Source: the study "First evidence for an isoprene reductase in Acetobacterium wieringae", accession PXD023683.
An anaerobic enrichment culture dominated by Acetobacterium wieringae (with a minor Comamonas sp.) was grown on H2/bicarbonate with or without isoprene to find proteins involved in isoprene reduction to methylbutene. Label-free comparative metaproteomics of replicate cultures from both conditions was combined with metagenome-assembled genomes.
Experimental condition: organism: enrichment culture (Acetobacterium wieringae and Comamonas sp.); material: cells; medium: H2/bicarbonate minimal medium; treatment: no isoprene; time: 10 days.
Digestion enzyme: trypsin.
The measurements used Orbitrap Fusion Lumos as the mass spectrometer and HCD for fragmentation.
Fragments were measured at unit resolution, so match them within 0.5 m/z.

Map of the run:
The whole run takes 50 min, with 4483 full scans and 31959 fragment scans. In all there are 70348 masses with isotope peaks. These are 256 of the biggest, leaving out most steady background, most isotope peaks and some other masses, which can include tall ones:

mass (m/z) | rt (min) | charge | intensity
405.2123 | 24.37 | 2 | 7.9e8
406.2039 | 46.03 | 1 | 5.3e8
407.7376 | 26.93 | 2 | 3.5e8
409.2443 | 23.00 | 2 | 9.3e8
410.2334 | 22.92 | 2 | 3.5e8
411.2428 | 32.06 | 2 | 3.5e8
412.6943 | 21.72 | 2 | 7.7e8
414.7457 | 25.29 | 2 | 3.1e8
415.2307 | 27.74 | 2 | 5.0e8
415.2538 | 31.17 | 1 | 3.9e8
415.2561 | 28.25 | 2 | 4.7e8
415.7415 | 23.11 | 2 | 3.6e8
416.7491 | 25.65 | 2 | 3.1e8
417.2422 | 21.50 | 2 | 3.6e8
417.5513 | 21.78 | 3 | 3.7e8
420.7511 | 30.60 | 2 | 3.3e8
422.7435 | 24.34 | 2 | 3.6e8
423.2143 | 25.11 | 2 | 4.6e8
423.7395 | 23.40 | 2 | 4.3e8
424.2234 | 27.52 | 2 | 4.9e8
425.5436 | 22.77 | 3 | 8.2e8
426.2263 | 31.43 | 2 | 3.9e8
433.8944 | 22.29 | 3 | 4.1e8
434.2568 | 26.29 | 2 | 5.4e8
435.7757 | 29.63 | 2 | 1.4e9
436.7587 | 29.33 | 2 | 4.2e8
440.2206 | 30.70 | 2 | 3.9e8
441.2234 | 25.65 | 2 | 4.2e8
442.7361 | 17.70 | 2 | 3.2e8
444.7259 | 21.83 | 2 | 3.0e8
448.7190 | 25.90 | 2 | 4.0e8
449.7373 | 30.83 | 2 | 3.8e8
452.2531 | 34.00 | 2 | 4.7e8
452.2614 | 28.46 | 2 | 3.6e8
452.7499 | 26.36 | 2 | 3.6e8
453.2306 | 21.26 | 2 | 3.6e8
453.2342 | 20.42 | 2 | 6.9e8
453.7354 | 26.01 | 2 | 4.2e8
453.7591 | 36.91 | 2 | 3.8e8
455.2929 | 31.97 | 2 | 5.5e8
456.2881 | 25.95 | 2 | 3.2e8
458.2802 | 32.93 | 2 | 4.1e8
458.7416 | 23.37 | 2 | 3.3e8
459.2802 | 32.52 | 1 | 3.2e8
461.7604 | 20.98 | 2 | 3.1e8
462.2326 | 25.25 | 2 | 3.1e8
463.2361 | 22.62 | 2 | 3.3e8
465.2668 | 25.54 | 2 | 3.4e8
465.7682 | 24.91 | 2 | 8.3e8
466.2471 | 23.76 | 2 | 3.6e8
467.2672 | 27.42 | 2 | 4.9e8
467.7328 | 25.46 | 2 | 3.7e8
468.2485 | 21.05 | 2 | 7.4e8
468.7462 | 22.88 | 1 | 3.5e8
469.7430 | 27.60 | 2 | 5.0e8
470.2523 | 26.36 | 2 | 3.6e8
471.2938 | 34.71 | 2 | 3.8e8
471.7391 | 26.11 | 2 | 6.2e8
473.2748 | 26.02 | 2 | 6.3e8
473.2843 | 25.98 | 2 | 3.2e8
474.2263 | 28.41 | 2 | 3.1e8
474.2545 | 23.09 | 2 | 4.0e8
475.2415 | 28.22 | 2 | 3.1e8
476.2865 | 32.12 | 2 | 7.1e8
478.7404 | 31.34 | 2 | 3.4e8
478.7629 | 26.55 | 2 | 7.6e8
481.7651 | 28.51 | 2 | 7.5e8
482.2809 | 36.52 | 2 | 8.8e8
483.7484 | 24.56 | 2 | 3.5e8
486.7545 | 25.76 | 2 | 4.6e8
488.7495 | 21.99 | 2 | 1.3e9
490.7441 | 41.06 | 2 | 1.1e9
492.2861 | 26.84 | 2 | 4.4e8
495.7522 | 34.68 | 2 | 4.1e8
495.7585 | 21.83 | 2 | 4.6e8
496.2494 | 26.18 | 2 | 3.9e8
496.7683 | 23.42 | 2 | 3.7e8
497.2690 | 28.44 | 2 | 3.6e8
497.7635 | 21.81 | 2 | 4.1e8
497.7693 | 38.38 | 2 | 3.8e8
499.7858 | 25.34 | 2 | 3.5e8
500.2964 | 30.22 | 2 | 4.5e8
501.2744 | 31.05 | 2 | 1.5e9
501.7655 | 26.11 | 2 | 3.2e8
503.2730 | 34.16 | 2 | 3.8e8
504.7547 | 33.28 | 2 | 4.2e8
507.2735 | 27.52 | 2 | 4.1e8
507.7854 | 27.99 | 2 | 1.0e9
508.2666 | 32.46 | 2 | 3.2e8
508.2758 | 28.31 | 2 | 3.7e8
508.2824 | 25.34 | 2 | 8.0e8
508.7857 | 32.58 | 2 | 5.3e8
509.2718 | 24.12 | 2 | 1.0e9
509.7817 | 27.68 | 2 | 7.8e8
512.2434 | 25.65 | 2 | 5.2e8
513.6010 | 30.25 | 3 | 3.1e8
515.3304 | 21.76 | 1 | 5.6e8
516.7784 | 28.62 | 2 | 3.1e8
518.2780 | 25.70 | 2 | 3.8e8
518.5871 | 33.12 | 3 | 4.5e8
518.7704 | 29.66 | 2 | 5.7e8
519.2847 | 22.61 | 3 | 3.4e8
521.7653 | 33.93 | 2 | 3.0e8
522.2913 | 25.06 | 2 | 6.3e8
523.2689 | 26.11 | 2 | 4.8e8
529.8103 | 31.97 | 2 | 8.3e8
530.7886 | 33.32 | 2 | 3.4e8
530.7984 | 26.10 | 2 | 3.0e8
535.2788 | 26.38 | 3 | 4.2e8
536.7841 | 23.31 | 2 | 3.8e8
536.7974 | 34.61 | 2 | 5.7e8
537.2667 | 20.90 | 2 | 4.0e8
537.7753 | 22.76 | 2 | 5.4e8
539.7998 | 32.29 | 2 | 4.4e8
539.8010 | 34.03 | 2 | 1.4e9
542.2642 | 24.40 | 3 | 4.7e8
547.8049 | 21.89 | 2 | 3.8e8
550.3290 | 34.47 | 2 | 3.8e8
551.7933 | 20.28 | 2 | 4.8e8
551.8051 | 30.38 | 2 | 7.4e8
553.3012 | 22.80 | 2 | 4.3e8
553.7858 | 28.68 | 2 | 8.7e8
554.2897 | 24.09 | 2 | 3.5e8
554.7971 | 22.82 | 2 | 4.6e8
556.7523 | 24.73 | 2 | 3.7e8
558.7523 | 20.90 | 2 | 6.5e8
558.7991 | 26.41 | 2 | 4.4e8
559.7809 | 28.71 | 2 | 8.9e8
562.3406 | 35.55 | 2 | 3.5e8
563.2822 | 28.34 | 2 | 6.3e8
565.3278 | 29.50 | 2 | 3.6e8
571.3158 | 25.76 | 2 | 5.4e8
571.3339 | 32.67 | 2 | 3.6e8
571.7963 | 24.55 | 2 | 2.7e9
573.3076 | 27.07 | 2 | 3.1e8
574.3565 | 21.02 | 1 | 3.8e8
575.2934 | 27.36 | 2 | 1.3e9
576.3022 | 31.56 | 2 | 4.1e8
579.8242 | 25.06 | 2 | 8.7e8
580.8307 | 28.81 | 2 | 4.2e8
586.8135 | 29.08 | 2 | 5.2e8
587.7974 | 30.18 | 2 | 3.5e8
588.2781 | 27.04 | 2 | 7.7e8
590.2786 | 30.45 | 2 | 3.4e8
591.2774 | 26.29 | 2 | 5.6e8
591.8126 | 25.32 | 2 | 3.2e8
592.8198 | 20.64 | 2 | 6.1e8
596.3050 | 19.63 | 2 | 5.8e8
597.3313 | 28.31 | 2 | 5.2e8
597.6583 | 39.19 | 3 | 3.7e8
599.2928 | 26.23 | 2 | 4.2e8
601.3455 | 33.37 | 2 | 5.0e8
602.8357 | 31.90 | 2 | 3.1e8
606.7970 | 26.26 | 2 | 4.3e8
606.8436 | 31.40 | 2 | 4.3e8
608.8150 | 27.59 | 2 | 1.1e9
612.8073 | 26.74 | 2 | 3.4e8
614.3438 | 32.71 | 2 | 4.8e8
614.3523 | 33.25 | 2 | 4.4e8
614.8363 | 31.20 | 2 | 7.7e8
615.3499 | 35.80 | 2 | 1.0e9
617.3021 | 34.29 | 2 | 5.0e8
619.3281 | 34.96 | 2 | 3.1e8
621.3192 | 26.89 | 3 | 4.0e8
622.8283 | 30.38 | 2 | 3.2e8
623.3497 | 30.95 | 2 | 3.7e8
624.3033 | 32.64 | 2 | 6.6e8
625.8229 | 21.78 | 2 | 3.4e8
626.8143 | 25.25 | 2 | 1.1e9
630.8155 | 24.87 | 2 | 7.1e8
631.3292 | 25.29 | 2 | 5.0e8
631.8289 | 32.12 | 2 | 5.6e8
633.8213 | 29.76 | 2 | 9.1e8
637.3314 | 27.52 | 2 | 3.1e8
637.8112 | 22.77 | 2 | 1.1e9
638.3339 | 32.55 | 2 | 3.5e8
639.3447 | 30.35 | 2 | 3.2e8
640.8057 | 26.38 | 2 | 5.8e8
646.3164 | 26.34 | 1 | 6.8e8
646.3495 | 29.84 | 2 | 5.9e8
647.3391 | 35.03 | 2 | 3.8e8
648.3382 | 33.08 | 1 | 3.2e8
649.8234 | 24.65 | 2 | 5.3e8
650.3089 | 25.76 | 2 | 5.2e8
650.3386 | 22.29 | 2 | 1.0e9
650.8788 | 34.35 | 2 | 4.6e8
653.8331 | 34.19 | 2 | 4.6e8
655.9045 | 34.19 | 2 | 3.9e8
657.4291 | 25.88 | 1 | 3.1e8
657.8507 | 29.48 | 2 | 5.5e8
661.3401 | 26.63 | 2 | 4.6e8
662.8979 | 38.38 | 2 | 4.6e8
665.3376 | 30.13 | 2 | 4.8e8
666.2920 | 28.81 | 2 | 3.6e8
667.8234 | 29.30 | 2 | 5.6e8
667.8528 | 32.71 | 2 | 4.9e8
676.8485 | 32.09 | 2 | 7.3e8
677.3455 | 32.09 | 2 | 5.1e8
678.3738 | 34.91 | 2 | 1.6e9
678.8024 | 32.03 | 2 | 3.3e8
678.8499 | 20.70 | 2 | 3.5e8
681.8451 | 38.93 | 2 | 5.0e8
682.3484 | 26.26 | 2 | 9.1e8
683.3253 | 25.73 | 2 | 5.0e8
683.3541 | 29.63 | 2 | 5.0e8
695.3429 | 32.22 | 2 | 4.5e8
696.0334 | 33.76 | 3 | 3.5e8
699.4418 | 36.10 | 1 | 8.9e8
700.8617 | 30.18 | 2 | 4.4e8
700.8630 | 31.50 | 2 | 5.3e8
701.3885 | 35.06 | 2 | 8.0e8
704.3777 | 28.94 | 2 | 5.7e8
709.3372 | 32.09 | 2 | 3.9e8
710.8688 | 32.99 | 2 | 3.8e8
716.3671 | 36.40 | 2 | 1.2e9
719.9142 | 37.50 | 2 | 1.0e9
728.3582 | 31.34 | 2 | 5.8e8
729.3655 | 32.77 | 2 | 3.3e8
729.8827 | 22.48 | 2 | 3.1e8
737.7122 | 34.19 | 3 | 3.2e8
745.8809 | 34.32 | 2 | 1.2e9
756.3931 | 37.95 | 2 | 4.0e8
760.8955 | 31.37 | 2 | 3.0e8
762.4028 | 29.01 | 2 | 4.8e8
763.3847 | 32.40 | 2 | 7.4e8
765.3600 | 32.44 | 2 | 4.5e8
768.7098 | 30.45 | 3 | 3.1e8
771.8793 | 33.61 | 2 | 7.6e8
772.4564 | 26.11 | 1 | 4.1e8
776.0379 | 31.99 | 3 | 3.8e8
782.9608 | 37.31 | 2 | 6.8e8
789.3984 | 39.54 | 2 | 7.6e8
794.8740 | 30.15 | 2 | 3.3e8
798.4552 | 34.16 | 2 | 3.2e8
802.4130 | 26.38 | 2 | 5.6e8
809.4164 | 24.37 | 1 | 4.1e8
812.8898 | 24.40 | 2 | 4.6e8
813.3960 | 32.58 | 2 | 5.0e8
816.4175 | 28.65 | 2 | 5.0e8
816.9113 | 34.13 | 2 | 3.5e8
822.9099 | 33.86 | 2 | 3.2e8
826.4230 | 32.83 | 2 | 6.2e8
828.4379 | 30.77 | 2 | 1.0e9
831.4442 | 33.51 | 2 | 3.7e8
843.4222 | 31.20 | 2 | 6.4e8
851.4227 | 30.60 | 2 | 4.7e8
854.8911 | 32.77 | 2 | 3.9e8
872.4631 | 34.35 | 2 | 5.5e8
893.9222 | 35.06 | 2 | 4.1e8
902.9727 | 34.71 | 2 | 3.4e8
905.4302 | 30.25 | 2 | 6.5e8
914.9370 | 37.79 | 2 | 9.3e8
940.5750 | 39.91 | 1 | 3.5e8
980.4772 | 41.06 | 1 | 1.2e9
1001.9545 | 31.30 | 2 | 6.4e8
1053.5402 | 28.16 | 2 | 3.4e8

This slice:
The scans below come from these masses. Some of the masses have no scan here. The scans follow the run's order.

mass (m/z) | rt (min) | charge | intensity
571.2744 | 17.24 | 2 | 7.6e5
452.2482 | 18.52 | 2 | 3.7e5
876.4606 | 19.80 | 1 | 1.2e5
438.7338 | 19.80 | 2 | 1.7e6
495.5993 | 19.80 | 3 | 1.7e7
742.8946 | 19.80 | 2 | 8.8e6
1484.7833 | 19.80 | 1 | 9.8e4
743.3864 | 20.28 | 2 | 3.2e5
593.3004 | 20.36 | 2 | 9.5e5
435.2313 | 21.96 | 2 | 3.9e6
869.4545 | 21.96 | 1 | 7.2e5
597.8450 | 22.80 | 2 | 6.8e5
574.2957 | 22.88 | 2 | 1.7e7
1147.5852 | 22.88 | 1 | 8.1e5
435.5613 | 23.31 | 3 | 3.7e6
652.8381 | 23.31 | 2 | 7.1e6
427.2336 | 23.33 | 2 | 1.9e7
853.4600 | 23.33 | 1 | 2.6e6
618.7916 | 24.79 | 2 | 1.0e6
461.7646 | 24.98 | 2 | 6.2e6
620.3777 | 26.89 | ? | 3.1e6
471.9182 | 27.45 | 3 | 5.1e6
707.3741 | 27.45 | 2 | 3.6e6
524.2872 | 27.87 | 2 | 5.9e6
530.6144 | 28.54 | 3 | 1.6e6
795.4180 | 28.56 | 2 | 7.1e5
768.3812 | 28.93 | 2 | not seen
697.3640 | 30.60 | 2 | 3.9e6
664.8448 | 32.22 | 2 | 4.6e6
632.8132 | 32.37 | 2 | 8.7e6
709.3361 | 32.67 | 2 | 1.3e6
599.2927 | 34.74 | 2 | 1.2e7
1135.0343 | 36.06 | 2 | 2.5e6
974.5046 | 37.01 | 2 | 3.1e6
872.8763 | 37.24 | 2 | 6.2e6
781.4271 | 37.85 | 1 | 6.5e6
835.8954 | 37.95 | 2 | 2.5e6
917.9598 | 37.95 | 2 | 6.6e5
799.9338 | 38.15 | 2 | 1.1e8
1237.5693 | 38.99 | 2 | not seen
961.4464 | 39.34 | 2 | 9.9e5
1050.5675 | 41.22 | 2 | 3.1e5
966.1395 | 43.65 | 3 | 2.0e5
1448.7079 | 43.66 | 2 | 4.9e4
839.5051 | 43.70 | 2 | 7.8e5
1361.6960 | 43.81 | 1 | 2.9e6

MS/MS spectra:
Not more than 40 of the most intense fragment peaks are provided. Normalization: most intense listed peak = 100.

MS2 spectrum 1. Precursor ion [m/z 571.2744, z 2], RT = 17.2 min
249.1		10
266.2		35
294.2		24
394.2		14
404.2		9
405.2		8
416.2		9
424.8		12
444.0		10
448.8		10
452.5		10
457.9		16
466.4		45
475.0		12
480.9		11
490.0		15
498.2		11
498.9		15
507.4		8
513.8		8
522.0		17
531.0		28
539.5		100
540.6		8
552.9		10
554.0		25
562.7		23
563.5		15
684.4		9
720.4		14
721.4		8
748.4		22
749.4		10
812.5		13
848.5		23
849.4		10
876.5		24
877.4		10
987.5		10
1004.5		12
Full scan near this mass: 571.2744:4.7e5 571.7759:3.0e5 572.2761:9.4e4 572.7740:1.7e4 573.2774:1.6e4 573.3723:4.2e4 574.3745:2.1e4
Annotated peaks: b2 (266.2), y2 (294.2), y7 (876.5), b7 (848.5), y6 (748.4), b6 (720.4), b3 (394.2), y8 (1004.5), b2-NH3 (249.1), y6 isotope (749.4), y7 isotope (877.4), y8-NH3 (987.5), b7 isotope (849.4), y3-H2O (404.2), b6 isotope (721.4)
Sequence: HQKPTQQM[+15.9949]Q
Estimated probability: 99%
Could also be: n/a

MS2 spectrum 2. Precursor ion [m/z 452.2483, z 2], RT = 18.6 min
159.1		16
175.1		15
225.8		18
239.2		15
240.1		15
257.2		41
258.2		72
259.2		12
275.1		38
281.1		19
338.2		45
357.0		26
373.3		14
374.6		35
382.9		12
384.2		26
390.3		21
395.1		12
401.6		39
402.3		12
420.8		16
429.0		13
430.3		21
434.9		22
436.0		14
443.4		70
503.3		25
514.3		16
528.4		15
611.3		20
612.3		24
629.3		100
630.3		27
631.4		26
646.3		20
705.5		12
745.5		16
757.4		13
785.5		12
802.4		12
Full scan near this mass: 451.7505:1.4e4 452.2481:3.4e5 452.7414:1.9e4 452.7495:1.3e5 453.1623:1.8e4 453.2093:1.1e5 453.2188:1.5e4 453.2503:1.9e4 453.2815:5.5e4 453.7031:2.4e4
Annotated peaks: b6 (629.3), y2-NH3 or b5++ (258.2), p-H2O++ (443.4), y2-H2O (257.2), y7++ (401.6), y2 (275.1), b6 isotope (630.3), y5 (631.4), b4-NH3 (384.2), y4 (503.3), b6-NH3 (612.3), y3 (390.3), b6-H2O (611.3), b2 (159.1), y6 (745.5), b5 (514.3), b7 (757.4), y7-NH3 (785.5), y7 (802.4)
Sequence: TGNKLDQK
Estimated probability: 99%
Could also be: n/a

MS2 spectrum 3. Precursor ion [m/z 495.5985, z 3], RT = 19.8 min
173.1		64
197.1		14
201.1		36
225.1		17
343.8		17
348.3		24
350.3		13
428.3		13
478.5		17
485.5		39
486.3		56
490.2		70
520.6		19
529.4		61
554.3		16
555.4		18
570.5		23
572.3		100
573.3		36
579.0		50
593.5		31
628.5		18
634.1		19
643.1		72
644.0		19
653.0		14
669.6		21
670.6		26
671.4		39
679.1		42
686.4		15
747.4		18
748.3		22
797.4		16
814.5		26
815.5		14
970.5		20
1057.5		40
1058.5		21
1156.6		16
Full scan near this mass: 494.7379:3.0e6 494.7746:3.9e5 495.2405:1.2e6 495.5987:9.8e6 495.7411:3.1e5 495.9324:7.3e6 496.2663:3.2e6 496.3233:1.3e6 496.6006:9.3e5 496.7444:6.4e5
Annotated peaks: y5 (572.3), y10++ (529.4), y11++ (579.0), y13++ (679.1), y10 (1057.5), y6 (671.4), y4 (485.5), y5 isotope (573.3), b8 (814.5), y3 (348.3), y10 isotope (1058.5), y9 (970.5), y12++ (628.5), b6-NH3 or y5-NH3 (555.4), b7++ (343.8), y5-H2O or b6-H2O (554.3), b8-NH3 (797.4), y11 (1156.6), b7 (686.4), b8 isotope (815.5), b4 (428.3)
Sequence: KTVVSGNQVSHSNK
Estimated probability: 99%
Could also be: n/a

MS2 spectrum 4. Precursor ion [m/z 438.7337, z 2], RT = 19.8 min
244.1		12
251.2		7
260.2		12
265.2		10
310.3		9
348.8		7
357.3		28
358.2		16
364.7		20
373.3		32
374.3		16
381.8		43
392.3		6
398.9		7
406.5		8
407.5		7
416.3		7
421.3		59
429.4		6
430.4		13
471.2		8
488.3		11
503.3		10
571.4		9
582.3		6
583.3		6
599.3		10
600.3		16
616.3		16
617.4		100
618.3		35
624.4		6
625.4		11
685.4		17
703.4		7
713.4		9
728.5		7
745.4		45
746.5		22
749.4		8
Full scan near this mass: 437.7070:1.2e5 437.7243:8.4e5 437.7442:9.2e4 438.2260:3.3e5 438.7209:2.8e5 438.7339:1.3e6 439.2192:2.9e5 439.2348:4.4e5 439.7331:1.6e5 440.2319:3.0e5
Annotated peaks: y5 (617.4), y6 (745.4), y5 isotope (618.3), y6++ (373.3), y6 isotope (746.5), y3 or b3 (374.3), b5-NH3 or y5-NH3 (600.3), b2 or y2 (260.2), b5-H2O or y5-H2O (599.3), y4 or b4 (503.3), b6-NH3 (713.4), y6-NH3 (728.5)
Sequence: MKNENLK
Estimated probability: 85%
Could also be: n/a

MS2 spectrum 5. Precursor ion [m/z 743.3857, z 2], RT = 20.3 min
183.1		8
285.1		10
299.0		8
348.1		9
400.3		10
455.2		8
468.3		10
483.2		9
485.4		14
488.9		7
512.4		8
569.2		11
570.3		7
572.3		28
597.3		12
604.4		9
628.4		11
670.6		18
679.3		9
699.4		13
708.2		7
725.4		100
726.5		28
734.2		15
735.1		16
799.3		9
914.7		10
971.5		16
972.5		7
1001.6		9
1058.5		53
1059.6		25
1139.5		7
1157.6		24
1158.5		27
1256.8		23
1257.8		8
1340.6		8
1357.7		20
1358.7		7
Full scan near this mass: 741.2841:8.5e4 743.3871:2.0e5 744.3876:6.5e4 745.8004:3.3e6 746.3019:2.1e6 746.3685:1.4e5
Compared with scan 3, the neutral mass is about 0.98 Da heavier. Shared peaks include that scan's y3, y4 and y13++.
Annotated peaks: y10 (1058.5), y5 or b6 (572.3), y10 isotope (1059.6), y11 (1157.6), y12 (1256.8), y13 (1357.7), y9 (971.5), p-H2O++ (734.2), y4 (485.4), b9 or y8 (914.7), a4 or y7++ (400.3), y4-NH3 (468.3), y3 (348.1), b10 (1001.6), y13++ (679.3), y7 (799.3), y12 isotope (1257.8), y13-NH3 (1340.6), y13 isotope (1358.7), y11-H2O (1139.5), y9 isotope (972.5)
Sequence: KTVVSGN[+0.9840]QVSHSNK
Estimated probability: 95%
Could also be: n/a

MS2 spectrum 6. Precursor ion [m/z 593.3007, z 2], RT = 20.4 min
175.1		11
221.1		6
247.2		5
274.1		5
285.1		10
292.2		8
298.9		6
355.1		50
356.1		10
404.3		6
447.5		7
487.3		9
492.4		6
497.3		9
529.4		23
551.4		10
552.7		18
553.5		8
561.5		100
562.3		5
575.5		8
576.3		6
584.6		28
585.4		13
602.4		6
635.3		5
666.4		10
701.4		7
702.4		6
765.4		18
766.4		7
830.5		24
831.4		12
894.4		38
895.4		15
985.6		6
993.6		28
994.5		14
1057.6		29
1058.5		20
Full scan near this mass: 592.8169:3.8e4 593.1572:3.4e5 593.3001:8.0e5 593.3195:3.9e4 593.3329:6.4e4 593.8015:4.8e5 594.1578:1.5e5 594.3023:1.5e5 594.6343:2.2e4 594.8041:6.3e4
Annotated peaks: y7 (894.4), y8 (1057.6), b8-H2O (993.6), p-H2O++ (584.6), y8++ (529.4), y8 isotope (1058.5), y6 (765.4), y7 isotope (895.4), y1 (175.1), y4 (551.4), y5 (666.4), b2 (292.2), y6 isotope (766.4), a4 (492.4), b2-H2O (274.1), b5 (635.3)
Sequence: KYEVDM[+15.9949]TKR
Estimated probability: 99%
Could also be: n/a

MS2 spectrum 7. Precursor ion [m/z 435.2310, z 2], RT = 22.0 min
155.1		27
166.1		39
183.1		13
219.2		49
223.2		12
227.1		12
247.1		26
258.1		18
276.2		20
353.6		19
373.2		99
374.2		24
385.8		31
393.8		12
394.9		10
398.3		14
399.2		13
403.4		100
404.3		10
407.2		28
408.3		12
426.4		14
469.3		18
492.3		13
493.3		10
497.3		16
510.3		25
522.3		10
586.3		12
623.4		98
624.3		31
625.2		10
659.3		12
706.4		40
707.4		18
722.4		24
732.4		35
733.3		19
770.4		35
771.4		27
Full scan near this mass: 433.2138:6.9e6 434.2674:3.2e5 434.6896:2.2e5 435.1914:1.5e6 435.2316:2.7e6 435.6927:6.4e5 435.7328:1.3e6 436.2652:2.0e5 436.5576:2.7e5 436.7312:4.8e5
Annotated peaks: y3 (373.2), y5 (623.4), a2 (219.2), y6 (770.4), y6++ (385.8), y5 isotope (624.3), b2 (247.1), y4 (510.3), y3 isotope (374.2), y2 (276.2), a4 (469.3), b4 (497.3), p-H2O++ (426.4), y4-H2O (492.3)
Sequence: VM[+15.9949]LHPEK
Estimated probability: 99%
Could also be: n/a

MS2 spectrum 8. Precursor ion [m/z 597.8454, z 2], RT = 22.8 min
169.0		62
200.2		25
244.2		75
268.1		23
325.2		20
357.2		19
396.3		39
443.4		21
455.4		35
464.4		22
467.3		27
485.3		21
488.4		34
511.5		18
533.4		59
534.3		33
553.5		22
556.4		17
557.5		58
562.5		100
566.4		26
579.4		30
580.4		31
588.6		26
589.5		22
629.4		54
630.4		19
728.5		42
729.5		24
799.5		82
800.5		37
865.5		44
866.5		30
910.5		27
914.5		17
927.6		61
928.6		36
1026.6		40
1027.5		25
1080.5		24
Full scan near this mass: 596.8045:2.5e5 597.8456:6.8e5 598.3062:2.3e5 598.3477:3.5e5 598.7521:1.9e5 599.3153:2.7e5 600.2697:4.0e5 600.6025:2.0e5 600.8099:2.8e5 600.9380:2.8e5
Annotated peaks: y11++ (562.5), y8 (799.5), y2 (244.2), y9 (927.6), y6 (629.4), y7 (728.5), y10 (1026.6), b4 (396.3), y8 isotope (800.5), y9 isotope (928.6), y9-NH3 (910.5), b5 (467.3), b6 (566.4), y10 isotope (1027.5), y7 isotope (729.5), b3 (268.1), y9++ (464.4), y11-H2O++ (553.5), y4 (443.4), y6 isotope (630.4)
Sequence: APVQAVGEAKPK
Estimated probability: 99%
Could also be: n/a

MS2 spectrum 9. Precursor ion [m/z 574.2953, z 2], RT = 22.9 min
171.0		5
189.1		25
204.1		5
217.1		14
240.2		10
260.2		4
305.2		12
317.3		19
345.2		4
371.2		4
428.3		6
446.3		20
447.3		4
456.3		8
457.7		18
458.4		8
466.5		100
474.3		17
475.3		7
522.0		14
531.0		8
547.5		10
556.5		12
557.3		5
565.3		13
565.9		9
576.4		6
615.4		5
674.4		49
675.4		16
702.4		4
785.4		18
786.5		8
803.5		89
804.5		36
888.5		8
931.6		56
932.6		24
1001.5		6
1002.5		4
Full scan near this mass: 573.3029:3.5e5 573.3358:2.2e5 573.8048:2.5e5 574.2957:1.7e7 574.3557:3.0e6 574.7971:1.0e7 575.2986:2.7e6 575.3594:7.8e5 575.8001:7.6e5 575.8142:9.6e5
Annotated peaks: y8++ (466.5), y7 (803.5), y8 (931.6), y6 (674.4), y7 isotope (804.5), a2 (189.1), y8 isotope (932.6), y4 (446.3), y3 or a3 (317.3), y7-H2O (785.4), b4 (474.3), y6 isotope (675.4), b2 (217.1), y9-H2O++ (522.0), p-H2O++ (565.3), b8 (888.5), y9++ (531.0), b4-H2O (456.3), b4 isotope (475.3), y4-H2O (428.3), b9 (1001.5), b6 (702.4), y2 (260.2), b3 (345.2), y4 isotope (447.3), b9 isotope (1002.5)
Sequence: SEKEVEEGLK
Estimated probability: 99%
Could also be: n/a

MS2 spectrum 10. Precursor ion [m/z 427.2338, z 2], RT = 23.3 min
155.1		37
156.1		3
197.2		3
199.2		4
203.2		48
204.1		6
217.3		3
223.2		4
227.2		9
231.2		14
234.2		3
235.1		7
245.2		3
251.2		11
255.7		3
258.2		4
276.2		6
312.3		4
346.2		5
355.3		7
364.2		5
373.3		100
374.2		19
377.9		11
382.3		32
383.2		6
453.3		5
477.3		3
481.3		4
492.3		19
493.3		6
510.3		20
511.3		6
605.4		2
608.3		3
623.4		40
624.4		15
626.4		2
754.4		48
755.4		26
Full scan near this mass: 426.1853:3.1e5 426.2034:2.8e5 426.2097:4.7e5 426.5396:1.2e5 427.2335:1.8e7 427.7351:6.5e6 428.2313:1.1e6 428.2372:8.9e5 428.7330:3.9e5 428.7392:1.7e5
Against scan 7, the neutral mass is about 15.99 Da lighter. Shared peaks include scan 7's y2, y3, y4 and y5. Moved by the same mass, divided by the ion's charge: scan 7's b2 to 231.2, b4 to 481.3, y6 to 754.4, y6++ to 377.9.
Annotated peaks: y3 (373.3), a2 (203.2), y6 (754.4), y5 (623.4), y6 isotope (755.4), y4 (510.3), y3 isotope (374.2), y4-H2O (492.3), y5 isotope (624.4), b2 (231.2), y6++ (377.9), y3-H2O (355.3), y4 isotope (511.3), y2 (276.2), a4 (453.3), b4 (481.3), y5++ (312.3), y2-H2O (258.2), y4++ (255.7), y5-H2O (605.4)
Sequence: VMLHPEK
Estimated probability: 99%
Could also be: n/a

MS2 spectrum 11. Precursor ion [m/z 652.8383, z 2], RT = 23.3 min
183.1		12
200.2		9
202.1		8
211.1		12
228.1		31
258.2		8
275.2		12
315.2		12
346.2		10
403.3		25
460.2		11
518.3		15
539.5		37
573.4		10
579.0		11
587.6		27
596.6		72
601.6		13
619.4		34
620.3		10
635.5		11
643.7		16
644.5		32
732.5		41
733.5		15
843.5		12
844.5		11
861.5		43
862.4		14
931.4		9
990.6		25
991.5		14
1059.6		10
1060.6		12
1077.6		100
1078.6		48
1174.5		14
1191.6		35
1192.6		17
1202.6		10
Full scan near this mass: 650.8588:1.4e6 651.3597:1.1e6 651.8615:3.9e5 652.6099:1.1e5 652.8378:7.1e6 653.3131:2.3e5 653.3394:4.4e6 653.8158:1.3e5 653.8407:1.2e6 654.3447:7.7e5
Annotated peaks: y9 (1077.6), y10++ (596.6), y9 isotope (1078.6), y7 (861.5), y6 (732.5), y9++ (539.5), y10 (1191.6), y5 (619.4), b2 (228.1), y10-H2O++ (587.6), y3 (403.3), y8 (990.6), y10 isotope (1192.6), p-H2O++ (643.7), y6 isotope (733.5), y4 (518.3), y7 isotope (862.4), y8 isotope (991.5), y10-NH3 (1174.5), y7-H2O (843.5), y2 (275.2), b2-NH3 (211.1), b3 (315.2), y9-NH3 (1060.6), b5 (573.4), y5 isotope (620.3), y9-H2O (1059.6), a2 (200.2), y2-NH3 (258.2)
Sequence: INSEELTDKQK
Estimated probability: 99%
Could also be: n/a

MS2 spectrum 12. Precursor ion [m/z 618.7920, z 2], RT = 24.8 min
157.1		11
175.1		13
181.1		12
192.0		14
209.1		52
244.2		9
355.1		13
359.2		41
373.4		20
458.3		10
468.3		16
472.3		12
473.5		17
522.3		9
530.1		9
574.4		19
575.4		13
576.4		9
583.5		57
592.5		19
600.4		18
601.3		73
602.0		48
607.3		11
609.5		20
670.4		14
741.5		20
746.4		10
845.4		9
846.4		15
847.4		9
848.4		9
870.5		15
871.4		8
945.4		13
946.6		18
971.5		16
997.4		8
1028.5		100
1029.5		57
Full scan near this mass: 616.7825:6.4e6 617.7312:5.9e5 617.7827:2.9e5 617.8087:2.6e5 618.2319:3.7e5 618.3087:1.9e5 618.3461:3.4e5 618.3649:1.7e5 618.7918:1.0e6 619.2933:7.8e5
Annotated peaks: y10 (1028.5), y11++ (583.5), y10 isotope (1029.5), b2 (209.1), y7 (741.5), y11-H2O++ (574.4), a5 (468.3), y9 (971.5), y8 (870.5), y6 (670.4), y1 (175.1), a2 (181.1), y1-H2O (157.1), y8 isotope (871.4)
Sequence: AHGTEAGFYGAR
Estimated probability: 99%
Could also be: n/a

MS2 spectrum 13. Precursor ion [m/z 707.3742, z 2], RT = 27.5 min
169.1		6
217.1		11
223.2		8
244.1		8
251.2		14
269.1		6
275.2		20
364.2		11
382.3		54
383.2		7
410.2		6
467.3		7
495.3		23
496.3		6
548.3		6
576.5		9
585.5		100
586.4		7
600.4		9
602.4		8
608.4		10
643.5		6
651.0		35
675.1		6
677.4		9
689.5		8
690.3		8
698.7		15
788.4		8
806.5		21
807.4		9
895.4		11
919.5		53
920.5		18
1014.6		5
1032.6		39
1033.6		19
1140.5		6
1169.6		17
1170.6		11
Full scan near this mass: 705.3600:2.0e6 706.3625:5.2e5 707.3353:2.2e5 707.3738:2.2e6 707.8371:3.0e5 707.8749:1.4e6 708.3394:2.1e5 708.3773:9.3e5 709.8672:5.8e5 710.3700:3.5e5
Annotated peaks: y10++ (585.5), b3 (382.3), y8 (919.5), y9 (1032.6), y11++ (651.0), b4 (495.3), y7 (806.5), y2 (275.2), y9 isotope (1033.6), y8 isotope (920.5), y10 (1169.6), p-H2O++ (698.7), y10 isotope (1170.6), b3-H2O (364.2), a2 (217.1), b5 (608.4), y6 (677.4), y10-H2O++ (576.5), y7 isotope (807.4), y7-H2O (788.4), b3 isotope (383.2), a4 (467.3), y5 (548.3), b4 isotope (496.3), y9-H2O (1014.6)
Sequence: IMHLIEEASDKK
Estimated probability: 99%
Could also be: n/a

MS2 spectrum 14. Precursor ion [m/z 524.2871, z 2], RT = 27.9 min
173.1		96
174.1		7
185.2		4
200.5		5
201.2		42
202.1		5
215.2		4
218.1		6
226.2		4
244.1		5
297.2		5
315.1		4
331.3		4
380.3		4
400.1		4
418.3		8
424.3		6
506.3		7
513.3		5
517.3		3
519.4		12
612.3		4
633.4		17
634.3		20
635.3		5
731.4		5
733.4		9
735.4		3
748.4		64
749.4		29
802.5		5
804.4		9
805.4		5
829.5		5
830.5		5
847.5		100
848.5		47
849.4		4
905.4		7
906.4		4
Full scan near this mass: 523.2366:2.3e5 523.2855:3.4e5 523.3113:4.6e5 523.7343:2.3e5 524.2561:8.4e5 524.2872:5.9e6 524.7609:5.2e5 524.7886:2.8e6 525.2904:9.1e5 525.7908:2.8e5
Annotated peaks: y8 (847.5), a2 (173.1), y7 (748.4), y8 isotope (848.5), b2 (201.2), y7 isotope (749.4), y6 (633.4), y5 (519.4), y4 (418.3), y2 (218.1), y8++ (424.3), y8-H2O (829.5), a8 (802.5), y7-NH3 (731.4), y3 (331.3), b6-H2O (612.3)
Sequence: SLVDNTSLAK
Estimated probability: 99%
Could also be: n/a

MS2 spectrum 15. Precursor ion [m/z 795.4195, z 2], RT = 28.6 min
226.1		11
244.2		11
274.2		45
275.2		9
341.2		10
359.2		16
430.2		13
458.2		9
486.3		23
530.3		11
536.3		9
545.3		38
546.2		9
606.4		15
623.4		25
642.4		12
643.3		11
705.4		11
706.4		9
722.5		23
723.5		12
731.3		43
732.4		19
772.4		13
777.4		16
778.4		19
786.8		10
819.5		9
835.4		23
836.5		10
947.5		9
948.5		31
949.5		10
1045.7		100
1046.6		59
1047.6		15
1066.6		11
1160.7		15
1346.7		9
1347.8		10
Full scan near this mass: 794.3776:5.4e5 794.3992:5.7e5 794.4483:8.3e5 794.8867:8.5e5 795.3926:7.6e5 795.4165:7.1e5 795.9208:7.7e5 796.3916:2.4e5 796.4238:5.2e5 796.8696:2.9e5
Annotated peaks: y9 (1045.7), y9 isotope (1046.6), y2 (274.2), b5 (545.3), y8 (948.5), y5 (623.4), y7 (835.4), y6 (722.5), y4 (486.3), b3 (359.2), y5-NH3 (606.4), y10 (1160.7), b4 (430.2), b6 (642.4), y6 isotope (723.5), y6-NH3 (705.4), b2 (244.2), b2-H2O (226.1), b3-H2O (341.2), y7 isotope (836.5), y12 (1346.7), b5 isotope (546.2)
Sequence: DKDADPIIVHPDVR
Estimated probability: 99%
Could also be: n/a

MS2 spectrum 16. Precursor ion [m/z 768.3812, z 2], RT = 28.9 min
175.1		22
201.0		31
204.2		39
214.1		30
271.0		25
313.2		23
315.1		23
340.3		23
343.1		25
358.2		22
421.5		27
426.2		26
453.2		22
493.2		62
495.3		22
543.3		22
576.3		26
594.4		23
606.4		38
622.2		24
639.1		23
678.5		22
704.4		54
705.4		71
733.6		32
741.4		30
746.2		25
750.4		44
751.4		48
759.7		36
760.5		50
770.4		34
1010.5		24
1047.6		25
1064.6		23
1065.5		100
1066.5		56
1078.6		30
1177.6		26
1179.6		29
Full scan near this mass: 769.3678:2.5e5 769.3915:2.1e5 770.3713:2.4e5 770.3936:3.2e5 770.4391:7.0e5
Annotated peaks: y11 (1065.5), y7 (705.4), y5 (493.2), y11 isotope (1066.5), y6 (606.4), p-H2O++ (759.7), b3 (271.0), b4-H2O (340.3), b5-H2O (453.2), b4 (358.2)
Sequence: GVNSLGSTDVISN[+0.9840]GSK
Estimated probability: 80%
Could also be: n/a

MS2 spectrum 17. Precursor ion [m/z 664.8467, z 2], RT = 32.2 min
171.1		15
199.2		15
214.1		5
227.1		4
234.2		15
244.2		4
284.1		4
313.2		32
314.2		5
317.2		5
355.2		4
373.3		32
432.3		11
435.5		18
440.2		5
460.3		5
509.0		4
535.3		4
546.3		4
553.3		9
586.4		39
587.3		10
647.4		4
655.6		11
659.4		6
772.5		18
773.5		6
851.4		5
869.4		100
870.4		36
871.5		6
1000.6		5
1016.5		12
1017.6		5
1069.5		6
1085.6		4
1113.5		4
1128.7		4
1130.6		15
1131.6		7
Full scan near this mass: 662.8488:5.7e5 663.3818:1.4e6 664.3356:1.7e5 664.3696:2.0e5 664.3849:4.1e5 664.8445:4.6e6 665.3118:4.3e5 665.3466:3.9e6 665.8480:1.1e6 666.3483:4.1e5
Annotated peaks: y9 (869.4), y6 (586.4), y9 isotope (870.4), b3 (313.2), y9++ (435.5), y8 (772.5), a2 (171.1), y11 (1130.6), b2 (199.2), y10 (1016.5), y4 (432.3), p-H2O++ (655.6), y6 isotope (587.3), y11 isotope (1131.6), y8 isotope (773.5), b4 (460.3), y10 isotope (1017.6), y3 (317.2), y9-H2O (851.4), y10++ (509.0), y11-NH3 (1113.5)
Sequence: VVNFPGEPGDIGK
Estimated probability: 99%
Could also be: n/a

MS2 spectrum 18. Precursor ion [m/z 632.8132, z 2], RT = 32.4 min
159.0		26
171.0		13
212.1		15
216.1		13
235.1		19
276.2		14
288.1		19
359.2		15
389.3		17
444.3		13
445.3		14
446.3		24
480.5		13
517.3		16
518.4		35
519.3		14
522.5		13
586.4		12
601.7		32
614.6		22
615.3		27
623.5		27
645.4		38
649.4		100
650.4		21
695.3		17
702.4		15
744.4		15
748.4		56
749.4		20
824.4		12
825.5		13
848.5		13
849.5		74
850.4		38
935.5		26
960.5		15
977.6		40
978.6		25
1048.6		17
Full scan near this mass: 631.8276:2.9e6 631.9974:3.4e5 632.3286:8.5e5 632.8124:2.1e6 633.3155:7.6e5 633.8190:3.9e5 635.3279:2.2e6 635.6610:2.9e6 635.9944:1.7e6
Annotated peaks: y5 (649.4), y7 (849.5), y6 (748.4), y8 (977.6), y7 isotope (850.4), y4 (518.4), b2 (159.0), y8 isotope (978.6), y5 isotope (650.4), y6 isotope (749.4), b3 (288.1), y3 (389.3), b5 (517.3), y8-NH3 (960.5), y4 isotope (519.3), y2 (276.2)
Sequence: SAEQTVMELTR
Estimated probability: 99%
Could also be: n/a

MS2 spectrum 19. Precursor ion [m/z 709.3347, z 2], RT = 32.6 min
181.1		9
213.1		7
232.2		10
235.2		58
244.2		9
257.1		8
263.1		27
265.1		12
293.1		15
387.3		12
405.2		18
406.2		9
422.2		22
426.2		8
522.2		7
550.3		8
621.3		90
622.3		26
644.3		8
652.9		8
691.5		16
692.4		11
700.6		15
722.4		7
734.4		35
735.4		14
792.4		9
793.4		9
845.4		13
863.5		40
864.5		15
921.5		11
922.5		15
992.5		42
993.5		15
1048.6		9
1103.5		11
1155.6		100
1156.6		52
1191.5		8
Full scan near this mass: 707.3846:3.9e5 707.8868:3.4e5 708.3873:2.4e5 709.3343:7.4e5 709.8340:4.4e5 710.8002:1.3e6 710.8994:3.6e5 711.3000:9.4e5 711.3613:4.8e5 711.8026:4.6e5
Annotated peaks: y9 (1155.6), y5 (621.3), a2 (235.2), y9 isotope (1156.6), y8 (992.5), y7 (863.5), y6 (734.4), b2 (263.1), y5 isotope (622.3), y8 isotope (993.5), p-H2O++ (700.6), y7 isotope (864.5), y6 isotope (735.4), y7-H2O (845.4), y2 (232.2), b3 (426.2)
Sequence: YVYEELPYEGR
Estimated probability: 99%
Could also be: n/a

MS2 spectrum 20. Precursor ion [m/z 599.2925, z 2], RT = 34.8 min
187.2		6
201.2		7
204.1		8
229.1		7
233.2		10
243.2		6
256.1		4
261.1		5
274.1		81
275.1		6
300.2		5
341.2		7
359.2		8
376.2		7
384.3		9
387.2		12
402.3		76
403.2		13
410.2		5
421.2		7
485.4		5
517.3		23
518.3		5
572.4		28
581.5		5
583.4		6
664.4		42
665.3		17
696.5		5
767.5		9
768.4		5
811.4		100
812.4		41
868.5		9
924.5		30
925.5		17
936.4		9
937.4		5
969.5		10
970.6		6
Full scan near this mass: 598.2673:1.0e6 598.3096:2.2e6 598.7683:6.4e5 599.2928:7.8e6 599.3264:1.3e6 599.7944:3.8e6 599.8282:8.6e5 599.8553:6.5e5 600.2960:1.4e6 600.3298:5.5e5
Annotated peaks: y7 (811.4), b3 (274.1), y4 (402.3), y6 (664.4), y7 isotope (812.4), y8 (924.5), y5 (517.3), y6 isotope (665.3), y8 isotope (925.5), y4 isotope (403.2), b4 (387.2), y4-H2O (384.3), y2 (204.1), a4 (359.2), y2-NH3 (187.2), y5 isotope (518.3), b3-H2O (256.1)
Sequence: SGEIFFDPTGK
Estimated probability: 99%
Could also be: n/a

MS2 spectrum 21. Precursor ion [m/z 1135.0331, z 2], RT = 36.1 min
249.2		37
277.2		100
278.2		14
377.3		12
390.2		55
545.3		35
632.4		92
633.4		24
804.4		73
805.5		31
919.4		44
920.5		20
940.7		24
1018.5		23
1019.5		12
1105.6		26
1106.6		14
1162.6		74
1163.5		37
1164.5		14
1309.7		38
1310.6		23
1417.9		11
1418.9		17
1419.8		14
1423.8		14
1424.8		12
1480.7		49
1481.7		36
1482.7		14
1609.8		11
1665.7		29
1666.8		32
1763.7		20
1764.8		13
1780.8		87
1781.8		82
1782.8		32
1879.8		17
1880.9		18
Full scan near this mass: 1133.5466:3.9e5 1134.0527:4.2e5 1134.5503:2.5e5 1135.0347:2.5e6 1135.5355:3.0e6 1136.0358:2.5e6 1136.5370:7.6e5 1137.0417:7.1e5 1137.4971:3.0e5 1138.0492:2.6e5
Annotated peaks: b2 (277.2), y6 (632.4), y18 (1780.8), y18 isotope (1781.8), y12 (1162.6), y8 (804.4), b3 (390.2), y15 (1480.7), y9 (919.4), y13 (1309.7), y12 isotope (1163.5), a2 (249.2), y15 isotope (1481.7), y5 (545.3), y17 isotope (1666.8), y8 isotope (805.5), y17 (1665.7), y11 (1105.6), y19++ (940.7), y10 (1018.5), y13 isotope (1310.6), y18-NH3 (1763.7), y9 isotope (920.5), y19 isotope (1880.9), y19 (1879.8), y14 (1423.8), y11 isotope (1106.6), y18-NH3 isotope (1764.8), y10 isotope (1019.5), y14 isotope (1424.8), y3 (377.3), a16 (1609.8)
Sequence: YLLVN[+0.9840]GQGNFGSVDGDSPAAMR
Estimated probability: 50%
Could also be: YLLVNGQGN[+0.9840]FGSVDGDSPAAMR [40%]; YLLVNGQ[+0.9840]GNFGSVDGDSPAAMR [10%]

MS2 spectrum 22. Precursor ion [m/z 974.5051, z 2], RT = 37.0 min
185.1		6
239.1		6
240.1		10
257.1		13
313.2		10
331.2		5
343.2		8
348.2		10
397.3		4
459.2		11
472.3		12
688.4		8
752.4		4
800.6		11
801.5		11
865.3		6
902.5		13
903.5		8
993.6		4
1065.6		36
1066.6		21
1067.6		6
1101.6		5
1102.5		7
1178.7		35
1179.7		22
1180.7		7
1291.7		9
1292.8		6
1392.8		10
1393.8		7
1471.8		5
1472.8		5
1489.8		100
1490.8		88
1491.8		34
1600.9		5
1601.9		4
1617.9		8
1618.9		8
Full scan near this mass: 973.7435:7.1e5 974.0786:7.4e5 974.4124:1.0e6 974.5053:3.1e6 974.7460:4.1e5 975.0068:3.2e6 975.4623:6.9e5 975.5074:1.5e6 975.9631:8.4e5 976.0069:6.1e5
Annotated peaks: y13 (1489.8), y13 isotope (1490.8), y9 (1065.6), y10 (1178.7), y10 isotope (1179.7), y9 isotope (1066.6), y8 (902.5), y4 (472.3), b4 (459.2), y14-H2O++ (800.6), y7 (801.5), b3-H2O (313.2), y12 (1392.8), y11 (1291.7), y3 (343.2), y8 isotope (903.5), y14 (1617.9), y14 isotope (1618.9), y6 (688.4), y12 isotope (1393.8), b2-H2O (185.1), y11 isotope (1292.8), b3 (331.2), y13-H2O (1471.8), y14-NH3 (1600.9), b7-H2O (752.4), y14-NH3 isotope (1601.9)
Sequence: TTQQPTIIYTLTDEAPR
Estimated probability: 99%
Could also be: n/a

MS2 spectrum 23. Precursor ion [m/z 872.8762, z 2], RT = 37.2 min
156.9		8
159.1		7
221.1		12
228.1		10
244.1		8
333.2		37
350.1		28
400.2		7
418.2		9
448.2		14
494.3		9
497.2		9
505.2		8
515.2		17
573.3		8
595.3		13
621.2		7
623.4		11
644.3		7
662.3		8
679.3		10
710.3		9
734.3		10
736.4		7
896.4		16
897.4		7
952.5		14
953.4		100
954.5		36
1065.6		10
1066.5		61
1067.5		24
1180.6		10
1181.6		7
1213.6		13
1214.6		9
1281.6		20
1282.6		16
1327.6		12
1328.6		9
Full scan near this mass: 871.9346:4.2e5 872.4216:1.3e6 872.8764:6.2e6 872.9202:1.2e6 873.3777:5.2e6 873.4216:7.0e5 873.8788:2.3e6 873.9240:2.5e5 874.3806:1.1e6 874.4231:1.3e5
Annotated peaks: y8 (953.4), y9 (1066.5), y2 (333.2), y8 isotope (954.5), y9 isotope (1067.5), b6-NH3 (515.2), y7 (896.4), y3 (448.2), y10 (1213.6), y4 (595.3), y11 (1327.6), b7 (679.3), b3-H2O (228.1), y5 (710.3), b5 (418.2), y10 isotope (1214.6), y11 isotope (1328.6), b7-NH3 (662.3), b5-H2O (400.2), y7 isotope (897.4), W immonium (159.1)
Sequence: SSAGDNFLGGEDFDWK
Estimated probability: 99%
Could also be: n/a

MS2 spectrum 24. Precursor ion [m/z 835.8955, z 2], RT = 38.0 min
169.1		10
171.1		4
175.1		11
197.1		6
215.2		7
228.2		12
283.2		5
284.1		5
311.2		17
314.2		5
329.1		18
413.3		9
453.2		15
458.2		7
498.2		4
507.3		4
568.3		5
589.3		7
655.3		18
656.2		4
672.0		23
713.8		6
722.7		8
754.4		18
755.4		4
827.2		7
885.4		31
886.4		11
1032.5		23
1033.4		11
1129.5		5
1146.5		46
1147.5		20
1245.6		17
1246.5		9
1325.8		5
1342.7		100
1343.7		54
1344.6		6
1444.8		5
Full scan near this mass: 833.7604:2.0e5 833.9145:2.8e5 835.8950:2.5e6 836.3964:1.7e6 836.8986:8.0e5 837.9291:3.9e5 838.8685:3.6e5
Annotated peaks: y11 (1342.7), y11 isotope (1343.7), y9 (1146.5), y7 (885.4), y8 (1032.5), y11++ (672.0), y9 isotope (1147.5), y5 (655.3), y6 (754.4), b4 (329.1), y10 (1245.6), b4-H2O (311.2), y3 (453.2), b3 (228.2), y7 isotope (886.4), y8 isotope (1033.4), y1 (175.1), y10 isotope (1246.5), y9-NH3 (1129.5), y4 (568.3), y6 isotope (755.4), y5 isotope (656.2), b6-H2O (507.3)
Sequence: GGLTPVNFMVSDYDR
Estimated probability: 99%
Could also be: n/a

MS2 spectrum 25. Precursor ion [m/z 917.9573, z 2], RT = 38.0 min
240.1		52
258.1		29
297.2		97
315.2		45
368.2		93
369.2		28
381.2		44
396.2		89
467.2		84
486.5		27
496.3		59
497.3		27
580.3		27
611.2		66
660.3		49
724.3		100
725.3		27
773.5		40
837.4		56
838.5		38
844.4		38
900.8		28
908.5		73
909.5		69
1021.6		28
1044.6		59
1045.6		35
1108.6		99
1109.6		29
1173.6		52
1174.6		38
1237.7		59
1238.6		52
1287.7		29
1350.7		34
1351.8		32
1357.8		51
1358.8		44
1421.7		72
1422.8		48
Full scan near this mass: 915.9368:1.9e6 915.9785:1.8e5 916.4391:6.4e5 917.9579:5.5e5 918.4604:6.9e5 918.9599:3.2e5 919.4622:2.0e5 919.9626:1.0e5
Annotated peaks: y6 (724.3), y10 (1108.6), b3-H2O (297.2), b4-H2O (396.2), b5-H2O (467.2), y8 (908.5), y13 (1421.7), y5 (611.2), y4 (496.3), y11 (1237.7), y7 (837.4), y11 isotope (1238.6), b2-H2O (240.1), y13 isotope (1422.8), b3 (315.2), y3 (381.2), y7 isotope (838.5), y12 (1350.7), y12 isotope (1351.8), y10 isotope (1109.6), b2 (258.1), y9 (1021.6), y6 isotope (725.3), b6-H2O (580.3), y4 isotope (497.3)
Sequence: EQGVALESLAIIDDM[+15.9949]SK
Estimated probability: 99%
Could also be: n/a

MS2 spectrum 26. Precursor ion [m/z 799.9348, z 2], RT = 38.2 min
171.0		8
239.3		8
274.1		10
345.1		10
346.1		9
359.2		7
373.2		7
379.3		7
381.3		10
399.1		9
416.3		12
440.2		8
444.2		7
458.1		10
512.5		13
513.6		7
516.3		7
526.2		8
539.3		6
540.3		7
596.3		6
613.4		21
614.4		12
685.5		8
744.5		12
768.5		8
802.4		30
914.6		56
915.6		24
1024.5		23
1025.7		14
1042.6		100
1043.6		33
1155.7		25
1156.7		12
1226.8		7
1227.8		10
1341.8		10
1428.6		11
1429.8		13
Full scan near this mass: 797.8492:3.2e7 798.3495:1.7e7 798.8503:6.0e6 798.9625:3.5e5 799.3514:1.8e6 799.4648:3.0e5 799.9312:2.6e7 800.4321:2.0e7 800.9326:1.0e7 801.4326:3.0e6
Annotated peaks: y9 (1042.6), y8 (914.6), y9 isotope (1043.6), y10 (1155.7), y8 isotope (915.6), y9-H2O (1024.5), y5 (613.4), y6 (744.5), a5 (416.3), y10 isotope (1156.7), y13 (1428.6), a4 (345.1), y12 (1341.8), y8++ (458.1), b2 (171.0), b7 (685.5), y4 (516.3), y11 (1226.8), b4 (373.2), b5 (444.2), b6-NH3 (540.3), y5-NH3 (596.3), b6-H2O (539.3)
Sequence: AVSDAIQLGMPLVER
Estimated probability: 99%
Could also be: n/a

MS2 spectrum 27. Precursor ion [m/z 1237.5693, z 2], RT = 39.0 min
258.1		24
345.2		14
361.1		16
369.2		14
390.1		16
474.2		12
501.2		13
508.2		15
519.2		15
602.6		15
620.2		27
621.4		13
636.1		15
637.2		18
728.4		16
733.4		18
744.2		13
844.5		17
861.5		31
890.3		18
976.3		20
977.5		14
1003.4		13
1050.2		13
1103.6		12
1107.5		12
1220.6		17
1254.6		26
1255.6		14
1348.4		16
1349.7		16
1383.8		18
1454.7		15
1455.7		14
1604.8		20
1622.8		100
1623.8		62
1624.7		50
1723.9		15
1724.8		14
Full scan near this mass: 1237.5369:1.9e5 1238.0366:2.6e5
Annotated peaks: no ion series assigned
Sequence: unknown

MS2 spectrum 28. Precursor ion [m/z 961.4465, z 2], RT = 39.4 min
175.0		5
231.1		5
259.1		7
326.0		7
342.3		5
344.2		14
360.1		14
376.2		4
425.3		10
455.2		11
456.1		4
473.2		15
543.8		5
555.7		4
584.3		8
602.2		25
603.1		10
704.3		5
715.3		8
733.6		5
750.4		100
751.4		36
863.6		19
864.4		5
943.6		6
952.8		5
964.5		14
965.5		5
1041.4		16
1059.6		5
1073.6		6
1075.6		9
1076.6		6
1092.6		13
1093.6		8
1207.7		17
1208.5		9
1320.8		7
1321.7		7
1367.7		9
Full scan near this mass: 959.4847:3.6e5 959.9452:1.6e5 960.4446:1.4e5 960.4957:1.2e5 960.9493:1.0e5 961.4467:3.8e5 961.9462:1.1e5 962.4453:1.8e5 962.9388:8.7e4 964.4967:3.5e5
Annotated peaks: y6 (750.4), y6 isotope (751.4), b5 (602.2), y7 (863.6), y10 (1207.7), b9-H2O (1041.4), b4 (473.2), y8 (964.5), b3 (344.2), y9 (1092.6), b4-H2O (455.2), b5 isotope (603.1), y3 (425.3), y10 isotope (1208.5), y9-NH3 (1075.6), y9 isotope (1093.6), b5-H2O (584.3), b6 (715.3), y11 (1320.8), y11 isotope (1321.7), y9-NH3 isotope (1076.6), y7 isotope (864.4), y8 isotope (965.5), b9 (1059.6)
Sequence: [-17.0265]-QMTEELDQTIPLDYSR
Estimated probability: 99%
Could also be: n/a

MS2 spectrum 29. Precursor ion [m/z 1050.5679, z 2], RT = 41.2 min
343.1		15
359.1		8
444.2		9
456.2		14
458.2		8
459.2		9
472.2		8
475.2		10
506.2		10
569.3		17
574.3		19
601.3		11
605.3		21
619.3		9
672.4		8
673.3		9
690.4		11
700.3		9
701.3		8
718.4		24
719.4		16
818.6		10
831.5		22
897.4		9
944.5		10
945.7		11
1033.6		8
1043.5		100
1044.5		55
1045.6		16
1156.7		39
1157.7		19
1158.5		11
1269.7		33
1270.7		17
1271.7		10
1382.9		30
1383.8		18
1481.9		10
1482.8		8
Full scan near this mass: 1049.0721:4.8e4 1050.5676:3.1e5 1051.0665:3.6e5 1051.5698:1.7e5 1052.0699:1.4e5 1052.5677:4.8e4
Annotated peaks: y9 (1043.5), y9 isotope (1044.5), y10 (1156.7), y11 (1269.7), y12 (1382.9), b7 (718.4), b8 (831.5), y10 isotope (1157.7), y11 isotope (1270.7), b4 (343.1), b6-H2O (601.3), a7 (690.4), y7 (818.6), b9 (944.5), y4 (475.2), y13 (1481.9), b7-H2O (700.3), b6 (619.3), a5 (444.2), b5 (472.2), y13 isotope (1482.8), y4-NH3 (458.2)
Sequence: IGGDEFVILLPQTEIQEAK
Estimated probability: 99%
Could also be: n/a

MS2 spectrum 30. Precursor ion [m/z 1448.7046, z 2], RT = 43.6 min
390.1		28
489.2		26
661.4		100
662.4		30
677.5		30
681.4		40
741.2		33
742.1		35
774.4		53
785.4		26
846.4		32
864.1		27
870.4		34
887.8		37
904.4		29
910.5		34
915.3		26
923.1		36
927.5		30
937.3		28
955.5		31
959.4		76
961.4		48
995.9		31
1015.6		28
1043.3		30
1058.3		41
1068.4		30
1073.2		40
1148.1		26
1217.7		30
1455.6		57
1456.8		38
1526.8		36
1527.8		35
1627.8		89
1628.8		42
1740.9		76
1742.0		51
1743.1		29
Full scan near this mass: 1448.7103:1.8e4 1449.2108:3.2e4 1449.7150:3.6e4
Annotated peaks: y5 (661.4), y14 (1627.8), y15 (1740.9), y12 (1455.6), y6 (774.4), y15 isotope (1742.0), y14 isotope (1628.8), y12 isotope (1456.8), y13 (1526.8), y13 isotope (1527.8), y8 (1068.4), y5 isotope (662.4), b4 (390.1), y7 (937.3), b5 (489.2)
Sequence: STSNVDPLADGVLTAGTNDMYLPLEFR
Estimated probability: 90%
Could also be: n/a

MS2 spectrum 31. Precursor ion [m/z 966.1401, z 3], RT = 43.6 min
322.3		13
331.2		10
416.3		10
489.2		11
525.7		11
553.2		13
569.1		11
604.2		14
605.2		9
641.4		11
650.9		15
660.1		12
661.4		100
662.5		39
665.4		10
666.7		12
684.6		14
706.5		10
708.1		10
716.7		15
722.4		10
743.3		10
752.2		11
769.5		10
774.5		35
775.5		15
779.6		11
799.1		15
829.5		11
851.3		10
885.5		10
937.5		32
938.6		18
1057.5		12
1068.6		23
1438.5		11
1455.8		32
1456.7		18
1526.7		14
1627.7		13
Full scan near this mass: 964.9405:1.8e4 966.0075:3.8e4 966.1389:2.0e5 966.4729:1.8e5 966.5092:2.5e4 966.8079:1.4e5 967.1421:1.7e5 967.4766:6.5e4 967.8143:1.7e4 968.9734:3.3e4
The same neutral mass as scan 30, in a different charge state and at about the same time. The peaks in common include scan 30's b5, y5, y6, y7, y8, y12, y13 and y14.
Annotated peaks: y5 (661.4), y5 isotope (662.5), y6 (774.5), y12 (1455.8), y7 (937.5), y8 (1068.6), y12 isotope (1456.7), y7 isotope (938.6), y6 isotope (775.5), y13 (1526.7), b6 (604.2), y2 (322.3), y14 (1627.7), b11 (1057.5), b5 (489.2), b9 (885.5), y5++ (331.2)
Sequence: STSNVDPLADGVLTAGTNDMYLPLEFR
Estimated probability: 90%
Could also be: n/a

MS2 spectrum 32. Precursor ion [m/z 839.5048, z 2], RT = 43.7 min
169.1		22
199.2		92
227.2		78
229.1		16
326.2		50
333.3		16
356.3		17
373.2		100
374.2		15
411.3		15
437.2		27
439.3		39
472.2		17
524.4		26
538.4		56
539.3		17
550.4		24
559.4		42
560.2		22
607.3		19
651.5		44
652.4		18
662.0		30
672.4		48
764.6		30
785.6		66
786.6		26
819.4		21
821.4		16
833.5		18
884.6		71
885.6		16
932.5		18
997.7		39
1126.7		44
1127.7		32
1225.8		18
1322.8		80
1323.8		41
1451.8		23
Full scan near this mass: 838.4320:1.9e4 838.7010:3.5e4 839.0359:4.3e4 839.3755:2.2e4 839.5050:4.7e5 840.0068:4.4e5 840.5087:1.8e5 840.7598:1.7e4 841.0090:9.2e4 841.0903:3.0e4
Annotated peaks: y3 (373.2), a2 (199.2), y12 (1322.8), b2 (227.2), y8 (884.6), y7 (785.6), y6 (672.4), y10 (1126.7), y5 (559.4), y12 isotope (1323.8), y9 (997.7), y10 isotope (1127.7), y12++ (662.0), y7 isotope (786.6), a5 (524.4), y13 (1451.8), y11 (1225.8), b3 (356.3), y4 (472.2), y8 isotope (885.6), y3 isotope (374.2)
Sequence: LLEPVELVIISVPEK
Estimated probability: 99%
Could also be: n/a

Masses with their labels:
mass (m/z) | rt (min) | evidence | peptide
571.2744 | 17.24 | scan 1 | HQKPTQQM[+15.9949]Q
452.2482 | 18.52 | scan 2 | TGNKLDQK
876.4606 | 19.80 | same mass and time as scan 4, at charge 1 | MKNENLK
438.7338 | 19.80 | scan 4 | MKNENLK
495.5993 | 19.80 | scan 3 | KTVVSGNQVSHSNK
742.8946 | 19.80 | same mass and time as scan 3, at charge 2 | KTVVSGNQVSHSNK
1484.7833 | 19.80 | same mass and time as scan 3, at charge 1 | KTVVSGNQVSHSNK
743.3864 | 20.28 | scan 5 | KTVVSGN[+0.9840]QVSHSNK
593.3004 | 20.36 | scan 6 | KYEVDM[+15.9949]TKR
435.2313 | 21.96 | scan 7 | VM[+15.9949]LHPEK
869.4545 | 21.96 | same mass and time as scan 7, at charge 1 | VM[+15.9949]LHPEK
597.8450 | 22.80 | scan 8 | APVQAVGEAKPK
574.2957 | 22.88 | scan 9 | SEKEVEEGLK
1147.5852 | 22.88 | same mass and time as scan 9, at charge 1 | SEKEVEEGLK
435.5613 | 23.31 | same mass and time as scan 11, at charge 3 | INSEELTDKQK
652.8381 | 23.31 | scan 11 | INSEELTDKQK
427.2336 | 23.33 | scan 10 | VMLHPEK
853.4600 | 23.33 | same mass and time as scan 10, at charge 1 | VMLHPEK
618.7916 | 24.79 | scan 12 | AHGTEAGFYGAR
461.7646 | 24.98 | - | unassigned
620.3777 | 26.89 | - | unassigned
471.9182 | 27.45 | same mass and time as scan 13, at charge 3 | IMHLIEEASDKK
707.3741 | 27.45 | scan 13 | IMHLIEEASDKK
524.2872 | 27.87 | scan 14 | SLVDNTSLAK
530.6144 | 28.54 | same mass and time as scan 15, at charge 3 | DKDADPIIVHPDVR
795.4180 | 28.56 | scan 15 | DKDADPIIVHPDVR
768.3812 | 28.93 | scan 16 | GVNSLGSTDVISN[+0.9840]GSK (uncertain)
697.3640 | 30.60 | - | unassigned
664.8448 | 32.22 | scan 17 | VVNFPGEPGDIGK
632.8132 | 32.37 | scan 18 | SAEQTVMELTR
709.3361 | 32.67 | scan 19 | YVYEELPYEGR
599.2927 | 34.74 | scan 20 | SGEIFFDPTGK
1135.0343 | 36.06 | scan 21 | YLLVN[+0.9840]GQGNFGSVDGDSPAAMR (site uncertain)
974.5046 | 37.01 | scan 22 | TTQQPTIIYTLTDEAPR
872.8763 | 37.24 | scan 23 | SSAGDNFLGGEDFDWK
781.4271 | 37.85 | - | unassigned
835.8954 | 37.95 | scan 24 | GGLTPVNFMVSDYDR
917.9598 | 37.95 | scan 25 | EQGVALESLAIIDDM[+15.9949]SK
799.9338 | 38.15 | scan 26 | AVSDAIQLGMPLVER
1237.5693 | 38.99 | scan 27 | unassigned
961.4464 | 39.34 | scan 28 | [-17.0265]-QMTEELDQTIPLDYSR
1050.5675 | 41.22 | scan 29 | IGGDEFVILLPQTEIQEAK
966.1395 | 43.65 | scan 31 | STSNVDPLADGVLTAGTNDMYLPLEFR
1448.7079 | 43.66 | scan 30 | STSNVDPLADGVLTAGTNDMYLPLEFR
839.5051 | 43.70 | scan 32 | LLEPVELVIISVPEK
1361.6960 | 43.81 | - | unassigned